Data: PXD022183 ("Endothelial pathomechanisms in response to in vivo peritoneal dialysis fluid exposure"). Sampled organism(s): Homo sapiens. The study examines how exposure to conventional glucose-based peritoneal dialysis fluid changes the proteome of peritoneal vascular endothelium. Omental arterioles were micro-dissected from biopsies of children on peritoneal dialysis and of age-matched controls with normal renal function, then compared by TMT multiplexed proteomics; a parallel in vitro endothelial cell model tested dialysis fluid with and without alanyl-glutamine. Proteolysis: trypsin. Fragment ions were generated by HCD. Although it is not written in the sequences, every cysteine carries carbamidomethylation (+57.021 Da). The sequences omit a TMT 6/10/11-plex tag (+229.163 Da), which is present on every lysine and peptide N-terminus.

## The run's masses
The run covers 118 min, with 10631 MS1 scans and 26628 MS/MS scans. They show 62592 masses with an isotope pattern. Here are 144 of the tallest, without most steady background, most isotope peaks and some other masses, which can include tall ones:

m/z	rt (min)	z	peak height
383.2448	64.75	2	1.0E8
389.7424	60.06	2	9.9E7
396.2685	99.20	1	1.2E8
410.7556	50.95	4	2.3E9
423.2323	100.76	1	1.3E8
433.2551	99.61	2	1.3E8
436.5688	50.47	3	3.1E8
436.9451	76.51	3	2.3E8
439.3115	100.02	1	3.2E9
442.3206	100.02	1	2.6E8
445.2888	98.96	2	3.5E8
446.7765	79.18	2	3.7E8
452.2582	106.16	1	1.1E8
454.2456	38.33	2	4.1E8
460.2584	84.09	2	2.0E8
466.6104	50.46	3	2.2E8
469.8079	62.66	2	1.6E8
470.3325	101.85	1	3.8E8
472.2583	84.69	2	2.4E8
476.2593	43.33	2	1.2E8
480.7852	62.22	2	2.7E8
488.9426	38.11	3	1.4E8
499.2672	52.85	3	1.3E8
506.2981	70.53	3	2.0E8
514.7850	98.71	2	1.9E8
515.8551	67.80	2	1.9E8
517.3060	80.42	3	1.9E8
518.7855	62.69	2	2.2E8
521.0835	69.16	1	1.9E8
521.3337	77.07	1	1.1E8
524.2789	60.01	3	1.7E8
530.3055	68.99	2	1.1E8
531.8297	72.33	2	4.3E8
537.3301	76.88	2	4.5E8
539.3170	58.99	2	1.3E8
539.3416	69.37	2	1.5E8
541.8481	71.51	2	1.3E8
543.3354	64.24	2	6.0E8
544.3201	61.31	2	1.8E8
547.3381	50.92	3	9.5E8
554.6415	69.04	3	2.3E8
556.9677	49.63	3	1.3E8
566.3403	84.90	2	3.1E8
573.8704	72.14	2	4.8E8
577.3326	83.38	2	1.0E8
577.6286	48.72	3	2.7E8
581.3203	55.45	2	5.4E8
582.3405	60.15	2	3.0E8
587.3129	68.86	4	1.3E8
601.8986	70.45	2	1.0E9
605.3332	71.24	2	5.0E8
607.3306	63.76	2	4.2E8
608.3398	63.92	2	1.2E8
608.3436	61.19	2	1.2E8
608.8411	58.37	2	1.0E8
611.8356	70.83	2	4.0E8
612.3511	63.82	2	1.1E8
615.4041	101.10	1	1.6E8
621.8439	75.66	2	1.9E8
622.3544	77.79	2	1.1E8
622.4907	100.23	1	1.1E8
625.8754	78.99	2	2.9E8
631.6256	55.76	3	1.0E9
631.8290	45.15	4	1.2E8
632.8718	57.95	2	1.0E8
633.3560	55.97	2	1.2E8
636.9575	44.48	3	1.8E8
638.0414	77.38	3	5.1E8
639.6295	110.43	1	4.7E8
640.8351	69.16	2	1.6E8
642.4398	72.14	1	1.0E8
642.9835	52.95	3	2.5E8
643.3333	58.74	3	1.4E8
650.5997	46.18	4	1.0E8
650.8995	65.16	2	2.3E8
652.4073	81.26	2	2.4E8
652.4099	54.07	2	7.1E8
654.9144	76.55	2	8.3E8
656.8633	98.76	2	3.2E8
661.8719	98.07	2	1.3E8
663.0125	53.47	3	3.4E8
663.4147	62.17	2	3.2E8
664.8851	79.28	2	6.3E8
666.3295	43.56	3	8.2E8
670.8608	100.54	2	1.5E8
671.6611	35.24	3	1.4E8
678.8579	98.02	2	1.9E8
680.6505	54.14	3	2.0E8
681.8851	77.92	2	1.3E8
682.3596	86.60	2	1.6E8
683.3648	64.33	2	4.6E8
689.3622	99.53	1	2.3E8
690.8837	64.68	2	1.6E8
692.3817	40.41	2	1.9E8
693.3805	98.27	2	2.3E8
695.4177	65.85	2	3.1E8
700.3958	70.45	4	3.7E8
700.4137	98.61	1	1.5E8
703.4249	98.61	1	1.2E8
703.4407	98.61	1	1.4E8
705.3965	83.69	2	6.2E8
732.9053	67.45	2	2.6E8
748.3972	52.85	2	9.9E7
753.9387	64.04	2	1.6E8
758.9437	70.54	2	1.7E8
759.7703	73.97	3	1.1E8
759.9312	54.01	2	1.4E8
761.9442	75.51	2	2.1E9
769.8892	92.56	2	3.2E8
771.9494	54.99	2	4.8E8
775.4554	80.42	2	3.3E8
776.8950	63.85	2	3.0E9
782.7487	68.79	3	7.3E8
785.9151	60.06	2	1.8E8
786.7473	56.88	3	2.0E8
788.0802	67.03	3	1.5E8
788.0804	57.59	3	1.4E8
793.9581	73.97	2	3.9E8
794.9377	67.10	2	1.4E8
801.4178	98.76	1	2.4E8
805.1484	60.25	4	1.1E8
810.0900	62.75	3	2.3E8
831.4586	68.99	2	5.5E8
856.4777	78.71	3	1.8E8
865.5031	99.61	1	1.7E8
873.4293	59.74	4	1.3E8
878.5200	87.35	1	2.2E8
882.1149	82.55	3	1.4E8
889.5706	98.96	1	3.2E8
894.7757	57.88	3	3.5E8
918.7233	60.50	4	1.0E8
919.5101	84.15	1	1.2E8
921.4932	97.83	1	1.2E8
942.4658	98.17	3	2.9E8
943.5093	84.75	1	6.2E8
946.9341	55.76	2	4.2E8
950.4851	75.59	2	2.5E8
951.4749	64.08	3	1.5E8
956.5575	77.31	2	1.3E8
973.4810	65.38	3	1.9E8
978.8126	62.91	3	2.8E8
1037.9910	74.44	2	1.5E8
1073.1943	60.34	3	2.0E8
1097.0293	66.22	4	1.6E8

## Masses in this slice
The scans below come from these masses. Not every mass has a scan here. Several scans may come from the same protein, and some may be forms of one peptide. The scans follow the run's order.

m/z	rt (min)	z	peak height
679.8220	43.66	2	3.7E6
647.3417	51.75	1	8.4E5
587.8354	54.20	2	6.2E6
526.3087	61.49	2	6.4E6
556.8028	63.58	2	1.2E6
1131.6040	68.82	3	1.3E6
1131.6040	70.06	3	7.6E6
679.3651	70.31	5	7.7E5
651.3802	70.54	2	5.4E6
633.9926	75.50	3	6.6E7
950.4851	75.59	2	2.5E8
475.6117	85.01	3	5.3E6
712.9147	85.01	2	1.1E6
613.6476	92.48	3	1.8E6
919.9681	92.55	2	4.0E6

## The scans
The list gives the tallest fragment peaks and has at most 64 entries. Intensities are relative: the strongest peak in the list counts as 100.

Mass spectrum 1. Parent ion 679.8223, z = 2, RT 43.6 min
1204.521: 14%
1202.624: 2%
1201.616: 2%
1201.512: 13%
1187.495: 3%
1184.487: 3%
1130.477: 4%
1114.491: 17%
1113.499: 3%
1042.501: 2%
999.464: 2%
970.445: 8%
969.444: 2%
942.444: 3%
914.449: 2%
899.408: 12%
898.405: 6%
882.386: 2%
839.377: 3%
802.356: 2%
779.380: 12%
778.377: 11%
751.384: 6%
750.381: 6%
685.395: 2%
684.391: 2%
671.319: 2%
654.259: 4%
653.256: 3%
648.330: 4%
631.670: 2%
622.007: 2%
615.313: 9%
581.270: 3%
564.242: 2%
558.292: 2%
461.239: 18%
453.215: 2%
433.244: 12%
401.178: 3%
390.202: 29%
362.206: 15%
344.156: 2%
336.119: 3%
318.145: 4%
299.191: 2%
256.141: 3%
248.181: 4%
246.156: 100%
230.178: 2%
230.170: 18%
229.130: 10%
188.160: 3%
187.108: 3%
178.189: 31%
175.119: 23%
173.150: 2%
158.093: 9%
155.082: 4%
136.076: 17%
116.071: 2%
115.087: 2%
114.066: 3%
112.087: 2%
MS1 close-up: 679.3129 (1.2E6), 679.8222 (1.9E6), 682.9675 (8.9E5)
Shortlist:
  CAPGYYGDAR 99%
Protein: Laminin subunit alpha-4 (LAMA4, Q16363)
Marked peaks: 112.087 imm(R-17), 136.076 imm(Y), 155.082 internal-PG, 158.093 y1-17, 175.119 y1, 229.130 y2-17, 230.170 intact tag, 246.156 y2, 318.145 internal-PGY, 336.119 internal-YGD, 344.156 y3-17, 362.206 a1, 390.202 b1, 401.178 y7^2, 433.244 a2, 461.239 b2, 558.292 b3, 564.242 y5-17, 581.270 y5, 615.313 b4, 653.256 internal-PGYYGD, 750.381 a5, 778.377 b5, 898.405 y8, 969.444 y9, 1113.499 b8

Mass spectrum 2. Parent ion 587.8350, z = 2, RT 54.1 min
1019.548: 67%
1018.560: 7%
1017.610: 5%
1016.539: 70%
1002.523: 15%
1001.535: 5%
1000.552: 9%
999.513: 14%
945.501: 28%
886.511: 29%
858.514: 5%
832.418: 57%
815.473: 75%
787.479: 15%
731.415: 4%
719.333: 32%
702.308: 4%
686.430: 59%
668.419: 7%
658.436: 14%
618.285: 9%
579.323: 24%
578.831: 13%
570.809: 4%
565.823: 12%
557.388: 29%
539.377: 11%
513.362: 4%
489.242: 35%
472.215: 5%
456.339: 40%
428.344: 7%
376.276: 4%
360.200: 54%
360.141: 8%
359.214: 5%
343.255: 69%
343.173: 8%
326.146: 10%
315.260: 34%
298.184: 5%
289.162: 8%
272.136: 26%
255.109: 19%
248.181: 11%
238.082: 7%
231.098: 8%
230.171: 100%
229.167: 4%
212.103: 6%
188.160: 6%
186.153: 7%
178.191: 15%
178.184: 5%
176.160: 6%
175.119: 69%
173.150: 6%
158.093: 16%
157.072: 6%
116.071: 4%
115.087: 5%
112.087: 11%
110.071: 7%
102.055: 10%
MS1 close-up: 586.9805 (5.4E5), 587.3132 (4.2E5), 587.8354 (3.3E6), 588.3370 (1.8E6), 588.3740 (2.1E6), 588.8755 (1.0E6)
Shortlist:
  LITEEANR 99%
Protein: Laminin subunit alpha-4 (LAMA4, Q16363)
Marked peaks: 102.055 imm(E), 112.087 imm(R-17), 158.093 y1-17, 175.119 y1, 230.171 intact tag, 231.098 internal-TE, 272.136 y2-17, 289.162 y2, 315.260 a1, 343.173 y3-17, 343.255 b1, 360.141 internal-TEE, 360.200 y3, 428.344 a2, 456.339 b2, 472.215 y4-17, 489.242 y4, 539.377 b3-18, 557.388 b3, 578.831 prec-18^2, 579.323 prec-17^2, 618.285 y5, 658.436 a4, 668.419 b4-18, 686.430 b4, 702.308 y6-17, 719.333 y6, 787.479 a5, 815.473 b5, 832.418 y7, 858.514 a6, 886.511 b6, 1000.552 b7

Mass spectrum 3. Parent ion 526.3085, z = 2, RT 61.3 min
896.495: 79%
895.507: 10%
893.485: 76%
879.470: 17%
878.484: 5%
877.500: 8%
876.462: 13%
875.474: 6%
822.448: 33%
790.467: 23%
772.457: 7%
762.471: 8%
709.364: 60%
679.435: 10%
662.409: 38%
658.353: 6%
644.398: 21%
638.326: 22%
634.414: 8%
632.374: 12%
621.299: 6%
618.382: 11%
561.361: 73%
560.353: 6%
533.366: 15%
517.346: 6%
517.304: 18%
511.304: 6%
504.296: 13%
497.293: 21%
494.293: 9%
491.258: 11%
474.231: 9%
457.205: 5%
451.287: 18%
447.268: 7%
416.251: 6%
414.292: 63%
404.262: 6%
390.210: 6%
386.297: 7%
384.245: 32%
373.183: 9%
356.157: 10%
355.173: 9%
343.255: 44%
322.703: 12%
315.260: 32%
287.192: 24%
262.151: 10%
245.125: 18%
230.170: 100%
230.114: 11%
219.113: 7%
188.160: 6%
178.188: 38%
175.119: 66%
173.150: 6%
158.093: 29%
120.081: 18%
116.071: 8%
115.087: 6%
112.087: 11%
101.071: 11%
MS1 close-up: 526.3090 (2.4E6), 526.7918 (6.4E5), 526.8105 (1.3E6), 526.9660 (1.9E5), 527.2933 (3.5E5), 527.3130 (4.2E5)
Shortlist:
  LAFTQSR 99%
Protein: Laminin subunit alpha-4 (LAMA4, Q16363)
Marked peaks: 101.071 imm(Q), 112.087 imm(R-17), 120.081 imm(F), 158.093 y1-17, 175.119 y1, 219.113 internal-AF, 230.114 internal-TQ, 230.170 intact tag, 245.125 y2-17, 262.151 y2, 315.260 a1, 343.255 b1, 373.183 y3-17, 386.297 a2, 390.210 y3, 414.292 b2, 474.231 y4-17, 491.258 y4, 517.304 prec-18^2, 533.366 a3, 561.361 b3, 621.299 y5-17, 634.414 a4, 638.326 y5, 644.398 b4-18, 662.409 b4, 709.364 y6, 762.471 a5, 772.457 b5-18, 790.467 b5, 877.500 b6

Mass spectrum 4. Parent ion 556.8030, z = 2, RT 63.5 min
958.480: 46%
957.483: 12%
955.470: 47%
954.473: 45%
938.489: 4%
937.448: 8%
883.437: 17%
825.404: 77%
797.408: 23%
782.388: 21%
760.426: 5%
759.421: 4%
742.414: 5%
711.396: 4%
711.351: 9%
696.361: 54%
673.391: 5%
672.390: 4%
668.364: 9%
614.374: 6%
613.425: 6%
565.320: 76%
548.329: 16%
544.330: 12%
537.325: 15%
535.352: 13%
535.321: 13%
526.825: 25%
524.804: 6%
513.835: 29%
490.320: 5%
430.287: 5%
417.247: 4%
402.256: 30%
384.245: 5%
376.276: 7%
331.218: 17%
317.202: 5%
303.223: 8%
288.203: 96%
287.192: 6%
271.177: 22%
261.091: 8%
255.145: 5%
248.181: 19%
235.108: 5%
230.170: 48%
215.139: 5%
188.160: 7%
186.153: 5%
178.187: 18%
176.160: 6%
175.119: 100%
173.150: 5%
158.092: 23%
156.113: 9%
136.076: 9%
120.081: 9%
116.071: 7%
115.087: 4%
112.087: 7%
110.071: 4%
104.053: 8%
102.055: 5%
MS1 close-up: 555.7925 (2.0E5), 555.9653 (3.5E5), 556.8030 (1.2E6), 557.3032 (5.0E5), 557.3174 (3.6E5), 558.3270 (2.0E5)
Shortlist:
  ATYMELR 65%
  TAYMELR 30%
These differ by one swap of neighbours.
Marked peaks (first sequence): 102.055 imm(E), 104.053 imm(M), 112.087 imm(R-17), 136.076 imm(Y), 158.092 y1-17, 175.119 y1, 230.170 intact tag, 261.091 internal-ME, 271.177 y2-17, 288.203 y2, 384.245 b2-18, 402.256 b2, 417.247 y3, 537.325 a3, 565.320 b3, 668.364 a4, 696.361 b4, 711.351 y5, 797.408 a5, 825.404 b5, 938.489 b6

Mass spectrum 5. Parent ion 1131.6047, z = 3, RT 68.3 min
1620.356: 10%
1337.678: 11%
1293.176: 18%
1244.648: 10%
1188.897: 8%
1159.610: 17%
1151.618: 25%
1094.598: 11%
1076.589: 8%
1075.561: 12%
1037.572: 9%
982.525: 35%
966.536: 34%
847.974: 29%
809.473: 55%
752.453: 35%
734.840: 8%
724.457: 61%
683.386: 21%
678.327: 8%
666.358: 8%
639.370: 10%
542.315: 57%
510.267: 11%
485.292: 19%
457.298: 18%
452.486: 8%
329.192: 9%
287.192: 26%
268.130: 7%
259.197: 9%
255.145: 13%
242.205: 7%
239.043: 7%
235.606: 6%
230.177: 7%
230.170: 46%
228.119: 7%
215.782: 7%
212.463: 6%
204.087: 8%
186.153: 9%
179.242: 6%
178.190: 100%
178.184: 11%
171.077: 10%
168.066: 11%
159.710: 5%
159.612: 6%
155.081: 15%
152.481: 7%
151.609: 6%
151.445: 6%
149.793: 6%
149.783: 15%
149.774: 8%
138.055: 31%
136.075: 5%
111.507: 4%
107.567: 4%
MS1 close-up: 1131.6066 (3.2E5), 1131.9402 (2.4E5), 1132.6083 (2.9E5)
Shortlist:
  GPTGPIGPP(+15.99)GPAGQPGDKGEGGAP(+15.99)GLP(+15.99)GIAGPR 70%
Protein: Collagen alpha-1(III) chain (COL3A1, P02461), if the peptide is right
Marked peaks: 155.081 internal-GP, 171.077 internal-P(+15.99)G, 230.170 intact tag, 255.145 y2-17, 259.197 a1, 268.130 internal-GPP(+15.99), 287.192 b1, 329.192 y3, 457.298 a3, 485.292 b3, 542.315 b4, 639.370 b5, 666.358 y7-17, 683.386 y7, 724.457 a6, 752.453 b6, 809.473 b7, 847.974 y16^2, 966.536 y10, 982.525 y19^2, 1037.572 y11, 1076.589 b10, 1094.598 y12, 1151.618 y13, 1337.678 y15

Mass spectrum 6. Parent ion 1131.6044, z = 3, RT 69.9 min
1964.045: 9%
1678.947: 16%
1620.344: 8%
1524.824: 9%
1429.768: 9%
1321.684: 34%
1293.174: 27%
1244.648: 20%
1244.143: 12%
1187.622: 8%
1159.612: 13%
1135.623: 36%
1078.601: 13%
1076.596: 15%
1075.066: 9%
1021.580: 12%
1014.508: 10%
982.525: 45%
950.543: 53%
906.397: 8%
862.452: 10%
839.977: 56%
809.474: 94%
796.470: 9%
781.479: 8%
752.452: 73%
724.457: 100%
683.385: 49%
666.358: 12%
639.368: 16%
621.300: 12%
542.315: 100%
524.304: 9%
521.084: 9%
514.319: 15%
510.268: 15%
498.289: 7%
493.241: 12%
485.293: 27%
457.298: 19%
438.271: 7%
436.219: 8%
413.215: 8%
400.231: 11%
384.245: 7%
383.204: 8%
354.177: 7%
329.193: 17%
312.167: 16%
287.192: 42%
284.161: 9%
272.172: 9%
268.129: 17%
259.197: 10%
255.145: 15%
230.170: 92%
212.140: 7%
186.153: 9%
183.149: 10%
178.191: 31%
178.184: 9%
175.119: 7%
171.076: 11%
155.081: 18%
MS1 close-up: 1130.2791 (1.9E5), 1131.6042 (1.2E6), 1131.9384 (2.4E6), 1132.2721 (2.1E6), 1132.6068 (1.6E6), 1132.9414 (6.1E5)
Shortlist:
  GPTGPIGPP(+15.99)GPAGQP(+15.99)GDKGEGGAPGLP(+15.99)GIAGPR 75%
Protein: Collagen alpha-1(III) chain (COL3A1, P02461), if the peptide is right
Marked peaks: 155.081 internal-GP, 171.076 internal-P(+15.99)G, 175.119 y1, 230.170 intact tag, 255.145 y2-17, 259.197 a1, 268.129 internal-GPP(+15.99), 272.172 y2, 284.161 internal-GLP(+15.99), 287.192 b1, 312.167 y3-17, 329.193 y3, 354.177 internal-PAGQ, 383.204 y4-17, 384.245 b2, 400.231 y4, 436.219 internal-PP(+15.99)GPA, 457.298 a3, 485.293 b3, 493.241 internal-PP(+15.99)GPAG, 514.319 a4, 524.304 b4-18, 542.315 b4, 639.368 b5, 666.358 y7-17, 683.385 y7, 724.457 a6, 752.452 b6, 781.479 a7, 796.470 y8, 809.474 b7, 839.977 y16^2, 950.543 y10, 982.525 y19^2, 1021.580 y11, 1075.066 y21^2, 1076.596 b10, 1078.601 y12, 1135.623 y13, 1187.622 y24^2, 1244.143 y25^2, 1244.648 y25^2 M+1, 1321.684 y15, 1429.768 b14, 1678.947 y16, 1964.045 y19

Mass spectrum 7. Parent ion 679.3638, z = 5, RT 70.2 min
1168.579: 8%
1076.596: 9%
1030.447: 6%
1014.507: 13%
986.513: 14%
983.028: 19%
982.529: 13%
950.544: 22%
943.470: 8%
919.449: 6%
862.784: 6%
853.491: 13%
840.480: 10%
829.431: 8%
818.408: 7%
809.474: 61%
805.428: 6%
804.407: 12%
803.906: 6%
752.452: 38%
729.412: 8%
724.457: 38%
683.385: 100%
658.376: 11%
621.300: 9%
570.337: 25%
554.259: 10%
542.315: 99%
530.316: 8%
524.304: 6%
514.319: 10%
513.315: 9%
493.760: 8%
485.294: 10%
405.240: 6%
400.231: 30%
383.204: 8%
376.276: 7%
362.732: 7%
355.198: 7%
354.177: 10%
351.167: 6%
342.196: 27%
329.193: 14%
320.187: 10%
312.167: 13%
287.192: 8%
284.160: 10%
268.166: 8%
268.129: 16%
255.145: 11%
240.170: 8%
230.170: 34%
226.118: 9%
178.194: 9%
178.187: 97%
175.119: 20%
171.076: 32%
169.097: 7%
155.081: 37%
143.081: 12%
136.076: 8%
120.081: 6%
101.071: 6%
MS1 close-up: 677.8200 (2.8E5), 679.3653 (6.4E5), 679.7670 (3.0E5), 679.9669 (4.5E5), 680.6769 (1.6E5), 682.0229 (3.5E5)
Shortlist:
  GPTGPIGPP(+15.99)GPAGQP(+15.99)GDKGEGGAPGLP(+15.99)GIAGPR 35%
Protein: Collagen alpha-1(III) chain (COL3A1, P02461), if the peptide is right
Marked peaks: 101.071 imm(Q), 143.081 internal-P(+15.99)G-28, 155.081 internal-GP, 169.097 internal-PA, 171.076 internal-P(+15.99)G, 175.119 y1, 226.118 internal-GPA, 230.170 intact tag, 255.145 y2-17, 268.129 internal-GPP(+15.99), 268.166 internal-GPI, 284.160 internal-GLP(+15.99), 287.192 b1, 312.167 y3-17, 329.193 y3, 342.196 y7^2, 354.177 internal-PAGQ, 355.198 internal-P(+15.99)GIA, 383.204 y4-17, 400.231 y4, 485.294 b3, 513.315 y5, 514.319 a4, 524.304 b4-18, 530.316 internal-GDK, 542.315 b4, 570.337 y6, 683.385 y7, 724.457 a6, 752.452 b6, 809.474 b7, 829.431 internal-P(+15.99)GDKGE, 853.491 y9, 950.544 y10, 982.529 y19^2, 983.028 y19^2 M+1, 1076.596 b10

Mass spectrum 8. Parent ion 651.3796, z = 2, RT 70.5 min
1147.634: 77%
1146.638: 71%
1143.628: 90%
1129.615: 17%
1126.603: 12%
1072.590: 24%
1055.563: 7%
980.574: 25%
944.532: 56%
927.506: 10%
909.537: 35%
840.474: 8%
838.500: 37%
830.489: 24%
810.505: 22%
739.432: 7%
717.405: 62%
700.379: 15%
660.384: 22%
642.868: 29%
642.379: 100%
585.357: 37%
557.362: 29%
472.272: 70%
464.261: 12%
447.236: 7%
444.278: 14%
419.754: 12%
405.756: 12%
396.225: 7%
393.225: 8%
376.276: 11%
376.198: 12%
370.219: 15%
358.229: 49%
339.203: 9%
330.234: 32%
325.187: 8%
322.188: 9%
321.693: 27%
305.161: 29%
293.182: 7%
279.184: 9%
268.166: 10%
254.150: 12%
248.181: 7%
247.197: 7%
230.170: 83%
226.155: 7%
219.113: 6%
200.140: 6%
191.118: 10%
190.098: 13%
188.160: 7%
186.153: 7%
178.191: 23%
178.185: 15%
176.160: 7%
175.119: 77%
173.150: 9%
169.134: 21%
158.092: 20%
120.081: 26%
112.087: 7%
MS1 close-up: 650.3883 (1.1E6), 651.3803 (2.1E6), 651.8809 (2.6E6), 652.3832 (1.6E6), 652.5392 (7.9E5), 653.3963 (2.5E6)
Shortlist:
  QNIGPVAAFR 99%
Protein: Acyl-CoA synthetase short-chain family member 3, mitochondrial (ACSS3, Q9H6R3)
Marked peaks: 112.087 imm(R-17), 120.081 imm(F), 158.092 y1-17, 175.119 y1, 191.118 internal-AF-28, 219.113 internal-AF, 230.170 intact tag, 254.150 internal-GPV, 268.166 internal-IGP, 305.161 y2-17, 322.188 y2, 325.187 internal-GPVA, 330.234 a1, 339.203 internal-PVAA, 358.229 b1, 376.198 y3-17, 393.225 y3, 444.278 a2, 447.236 y4-17, 464.261 y4, 472.272 b2, 557.362 a3, 585.357 b3, 642.379 b4, 642.868 prec-17^2, 660.384 y6, 700.379 y7-17, 717.405 y7, 739.432 b5, 810.505 a6, 830.489 y8, 838.500 b6, 909.537 b7, 927.506 y9-17, 944.532 y9, 980.574 b8

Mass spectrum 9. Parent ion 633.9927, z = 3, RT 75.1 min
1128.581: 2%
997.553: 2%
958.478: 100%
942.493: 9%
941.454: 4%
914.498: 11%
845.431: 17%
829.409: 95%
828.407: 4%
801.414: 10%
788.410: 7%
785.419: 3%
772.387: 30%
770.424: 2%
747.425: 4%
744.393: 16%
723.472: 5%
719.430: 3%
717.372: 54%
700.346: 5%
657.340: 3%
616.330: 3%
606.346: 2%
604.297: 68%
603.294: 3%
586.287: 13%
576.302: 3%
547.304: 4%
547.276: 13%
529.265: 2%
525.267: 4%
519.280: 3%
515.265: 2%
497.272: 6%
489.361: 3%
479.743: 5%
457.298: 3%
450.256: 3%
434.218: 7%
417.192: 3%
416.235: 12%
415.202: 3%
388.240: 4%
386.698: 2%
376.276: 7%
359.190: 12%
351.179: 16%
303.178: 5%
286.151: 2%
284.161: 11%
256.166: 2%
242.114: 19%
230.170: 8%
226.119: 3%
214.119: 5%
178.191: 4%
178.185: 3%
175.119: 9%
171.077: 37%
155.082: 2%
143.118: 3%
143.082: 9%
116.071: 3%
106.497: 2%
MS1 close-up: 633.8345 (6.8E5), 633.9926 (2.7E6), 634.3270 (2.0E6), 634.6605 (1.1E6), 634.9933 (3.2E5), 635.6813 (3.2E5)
Shortlist:
  GEMGPAGIP(+15.99)GAP(+15.99)GLMGAR 85%
  GEMGPAGIP(+15.99)GAPGLM(+15.99)GAR 10%
Same sequence; the site is what is uncertain.
Protein: Collagen alpha-1(III) chain (COL3A1, P02461)
Marked peaks (first sequence): 143.082 internal-P(+15.99)G-28, 155.082 internal-GP, 171.077 internal-P(+15.99)G, 175.119 y1, 226.119 internal-GPA, 230.170 intact tag, 242.114 internal-P(+15.99)GA, 284.161 internal-GIP(+15.99), 286.151 y3-17, 303.178 y3, 359.190 y7^2, 388.240 a2, 415.202 internal-P(+15.99)GLM, 416.235 b2, 417.192 y4-17, 434.218 y4, 479.743 y10^2, 519.280 a3, 525.267 internal-P(+15.99)GAP(+15.99)GL, 529.265 b3-18, 547.276 b3, 547.304 y5, 576.302 a4, 586.287 b4-18, 604.297 b4, 700.346 y7-17, 717.372 y7, 744.393 a6, 772.387 b6, 788.410 y8, 801.414 a7, 828.407 y9-17, 829.409 b7, 845.431 y9, 914.498 a8, 941.454 y10-17, 942.493 b8, 958.478 y10, 1128.581 y12

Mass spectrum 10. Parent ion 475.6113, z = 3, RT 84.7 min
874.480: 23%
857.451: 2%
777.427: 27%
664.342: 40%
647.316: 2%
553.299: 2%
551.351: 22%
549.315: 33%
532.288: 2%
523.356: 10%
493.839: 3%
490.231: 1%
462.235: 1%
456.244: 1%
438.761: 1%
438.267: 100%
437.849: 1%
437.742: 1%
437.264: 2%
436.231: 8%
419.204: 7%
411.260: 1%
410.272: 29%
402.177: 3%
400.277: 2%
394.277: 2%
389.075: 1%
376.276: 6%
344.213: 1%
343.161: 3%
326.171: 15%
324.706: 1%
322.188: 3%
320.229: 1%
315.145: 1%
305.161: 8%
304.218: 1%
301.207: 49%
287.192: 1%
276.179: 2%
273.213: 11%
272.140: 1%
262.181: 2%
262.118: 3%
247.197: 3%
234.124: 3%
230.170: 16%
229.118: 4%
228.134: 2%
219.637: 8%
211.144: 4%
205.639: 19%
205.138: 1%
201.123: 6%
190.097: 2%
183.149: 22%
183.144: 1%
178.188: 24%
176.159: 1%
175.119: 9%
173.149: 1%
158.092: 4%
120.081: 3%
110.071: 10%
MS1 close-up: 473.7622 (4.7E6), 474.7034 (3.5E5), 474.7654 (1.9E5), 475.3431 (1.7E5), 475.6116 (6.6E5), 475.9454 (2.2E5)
Shortlist:
  AHLPLDINFR 99%
Protein: Laminin subunit alpha-4 (LAMA4, Q16363)
Marked peaks: 110.071 imm(H), 120.081 imm(F), 158.092 y1-17, 175.119 y1, 183.149 internal-LP-28, 201.123 internal-LD-28, 211.144 internal-LP, 219.637 b2^2, 228.134 internal-IN, 229.118 internal-LD, 230.170 intact tag, 234.124 internal-NF-28, 262.118 internal-NF, 273.213 a1, 276.179 b3^2, 301.207 b1, 305.161 y2-17, 322.188 y2, 324.706 b4^2, 326.171 internal-PLD, 343.161 internal-DIN, 410.272 a2, 419.204 y3-17, 436.231 y3, 437.742 y7^2, 438.267 b2, 438.761 b6^2, 456.244 internal-LDIN, 490.231 internal-DINF, 523.356 a3, 532.288 y4-17, 549.315 y4, 551.351 b3, 553.299 internal-PLDIN, 647.316 y5-17, 664.342 y5, 777.427 y6, 857.451 y7-17, 874.480 y7

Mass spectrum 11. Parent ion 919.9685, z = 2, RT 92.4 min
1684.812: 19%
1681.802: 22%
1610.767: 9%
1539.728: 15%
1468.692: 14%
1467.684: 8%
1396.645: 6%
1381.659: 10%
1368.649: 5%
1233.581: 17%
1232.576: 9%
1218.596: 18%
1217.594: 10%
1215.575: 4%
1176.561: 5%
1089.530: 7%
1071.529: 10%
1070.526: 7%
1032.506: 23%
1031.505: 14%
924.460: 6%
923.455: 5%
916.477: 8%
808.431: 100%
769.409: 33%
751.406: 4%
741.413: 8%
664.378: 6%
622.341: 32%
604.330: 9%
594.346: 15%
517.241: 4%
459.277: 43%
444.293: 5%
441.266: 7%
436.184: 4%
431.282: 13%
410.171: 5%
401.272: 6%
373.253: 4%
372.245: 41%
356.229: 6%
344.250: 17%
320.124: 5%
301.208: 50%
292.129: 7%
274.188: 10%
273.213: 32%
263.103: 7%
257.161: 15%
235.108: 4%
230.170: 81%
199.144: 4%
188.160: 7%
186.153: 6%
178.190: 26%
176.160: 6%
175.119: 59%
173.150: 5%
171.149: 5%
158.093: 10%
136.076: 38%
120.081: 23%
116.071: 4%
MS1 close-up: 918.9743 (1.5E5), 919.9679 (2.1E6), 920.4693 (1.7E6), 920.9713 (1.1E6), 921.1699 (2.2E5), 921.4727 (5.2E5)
Shortlist:
  AASYFFDGSGYAVVR 99%
Protein: Laminin subunit alpha-4 (LAMA4, Q16363)
Marked peaks: 120.081 imm(F), 136.076 imm(Y), 158.093 y1-17, 171.149 internal-VV-28, 175.119 y1, 199.144 internal-VV, 230.170 intact tag, 235.108 internal-YA, 257.161 y2-17, 263.103 internal-FD, 273.213 a1, 274.188 y2, 292.129 internal-GYA, 301.208 b1, 320.124 internal-FDG, 344.250 a2, 356.229 y3-17, 372.245 b2, 373.253 y3, 410.171 internal-FFD, 431.282 a3, 441.266 b3-18, 444.293 y4, 459.277 b3, 594.346 a4, 604.330 b4-18, 622.341 b4, 664.378 y6, 741.413 a5, 751.406 y7, 769.409 b5, 808.431 y8, 916.477 b6, 923.455 y9, 924.460 y9 M+1, 1031.505 b7, 1070.526 y10, 1217.594 y11, 1232.576 b10, 1467.684 y13, 1468.692 y13 M+1

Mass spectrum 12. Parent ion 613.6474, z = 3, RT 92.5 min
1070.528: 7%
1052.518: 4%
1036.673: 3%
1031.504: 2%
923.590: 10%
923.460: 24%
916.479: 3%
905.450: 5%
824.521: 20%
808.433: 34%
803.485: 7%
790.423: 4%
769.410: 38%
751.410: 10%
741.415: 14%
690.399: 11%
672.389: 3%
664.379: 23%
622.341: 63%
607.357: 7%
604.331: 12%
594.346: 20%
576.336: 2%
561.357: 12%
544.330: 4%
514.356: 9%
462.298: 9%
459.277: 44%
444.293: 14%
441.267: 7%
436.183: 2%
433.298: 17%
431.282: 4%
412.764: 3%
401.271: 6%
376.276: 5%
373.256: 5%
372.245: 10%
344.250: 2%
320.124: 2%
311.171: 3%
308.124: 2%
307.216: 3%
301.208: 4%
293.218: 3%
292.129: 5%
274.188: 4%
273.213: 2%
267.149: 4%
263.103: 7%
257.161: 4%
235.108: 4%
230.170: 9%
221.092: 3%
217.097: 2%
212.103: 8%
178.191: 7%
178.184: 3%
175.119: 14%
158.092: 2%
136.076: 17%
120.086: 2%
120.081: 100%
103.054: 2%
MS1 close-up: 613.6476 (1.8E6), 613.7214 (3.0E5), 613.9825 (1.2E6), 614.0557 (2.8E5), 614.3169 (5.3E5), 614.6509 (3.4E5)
The same neutral mass as scan 11, in a different charge state and at about the same time. Shared peaks include that scan's y2, y3, y4, y6, y7, y8, y9 and y10.
Shortlist:
  AASYFFDGSGYAVVR 99%
Protein: Laminin subunit alpha-4 (LAMA4, Q16363)
Marked peaks: 120.081 imm(F), 136.076 imm(Y), 158.092 y1-17, 175.119 y1, 221.092 internal-GY, 230.170 intact tag, 235.108 internal-YA, 257.161 y2-17, 263.103 internal-FD, 273.213 a1, 274.188 y2, 292.129 internal-GYA, 301.208 b1, 308.124 internal-SGY, 320.124 internal-FDG, 344.250 a2, 372.245 b2, 373.256 y3, 431.282 a3, 441.267 b3-18, 444.293 y4, 459.277 b3, 594.346 a4, 604.331 b4-18, 607.357 y5, 622.341 b4, 664.379 y6, 741.415 a5, 751.410 y7, 769.410 b5, 790.423 y8-18, 808.433 y8, 905.450 y9-18, 916.479 b6, 923.460 y9, 1031.504 b7, 1052.518 y10-18, 1070.528 y10

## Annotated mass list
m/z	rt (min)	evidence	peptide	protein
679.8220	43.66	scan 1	CAPGYYGDAR	LAMA4
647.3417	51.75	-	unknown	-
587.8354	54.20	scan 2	LITEEANR	LAMA4
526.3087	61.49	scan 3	LAFTQSR	LAMA4
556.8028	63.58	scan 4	ATYMELR (uncertain)	-
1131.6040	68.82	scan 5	GPTGPIGPP(+15.99)GPAGQPGDKGEGGAP(+15.99)GLP(+15.99)GIAGPR (uncertain)	COL3A1, if the peptide is right
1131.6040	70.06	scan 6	GPTGPIGPP(+15.99)GPAGQP(+15.99)GDKGEGGAPGLP(+15.99)GIAGPR (uncertain)	COL3A1, if the peptide is right
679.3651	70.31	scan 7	GPTGPIGPP(+15.99)GPAGQP(+15.99)GDKGEGGAPGLP(+15.99)GIAGPR (only a guess)	COL3A1, if the peptide is right
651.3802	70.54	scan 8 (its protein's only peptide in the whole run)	QNIGPVAAFR	ACSS3 (rests on one peptide)
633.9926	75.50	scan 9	GEMGPAGIP(+15.99)GAP(+15.99)GLMGAR (site uncertain)	COL3A1
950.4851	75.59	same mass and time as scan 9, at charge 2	GEMGPAGIP(+15.99)GAP(+15.99)GLMGAR (site uncertain)	COL3A1
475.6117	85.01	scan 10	AHLPLDINFR	LAMA4
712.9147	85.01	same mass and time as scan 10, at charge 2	AHLPLDINFR	LAMA4
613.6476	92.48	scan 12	AASYFFDGSGYAVVR	LAMA4
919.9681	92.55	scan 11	AASYFFDGSGYAVVR	LAMA4

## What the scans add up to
- Scans 1, 2, 3, 10, 11 and 12: 5 peptides of Laminin subunit alpha-4 (LAMA4, Q16363). These scans cover residues 224-233, 736-743, 1040-1061 and 1190-1199 of its 1823 residues.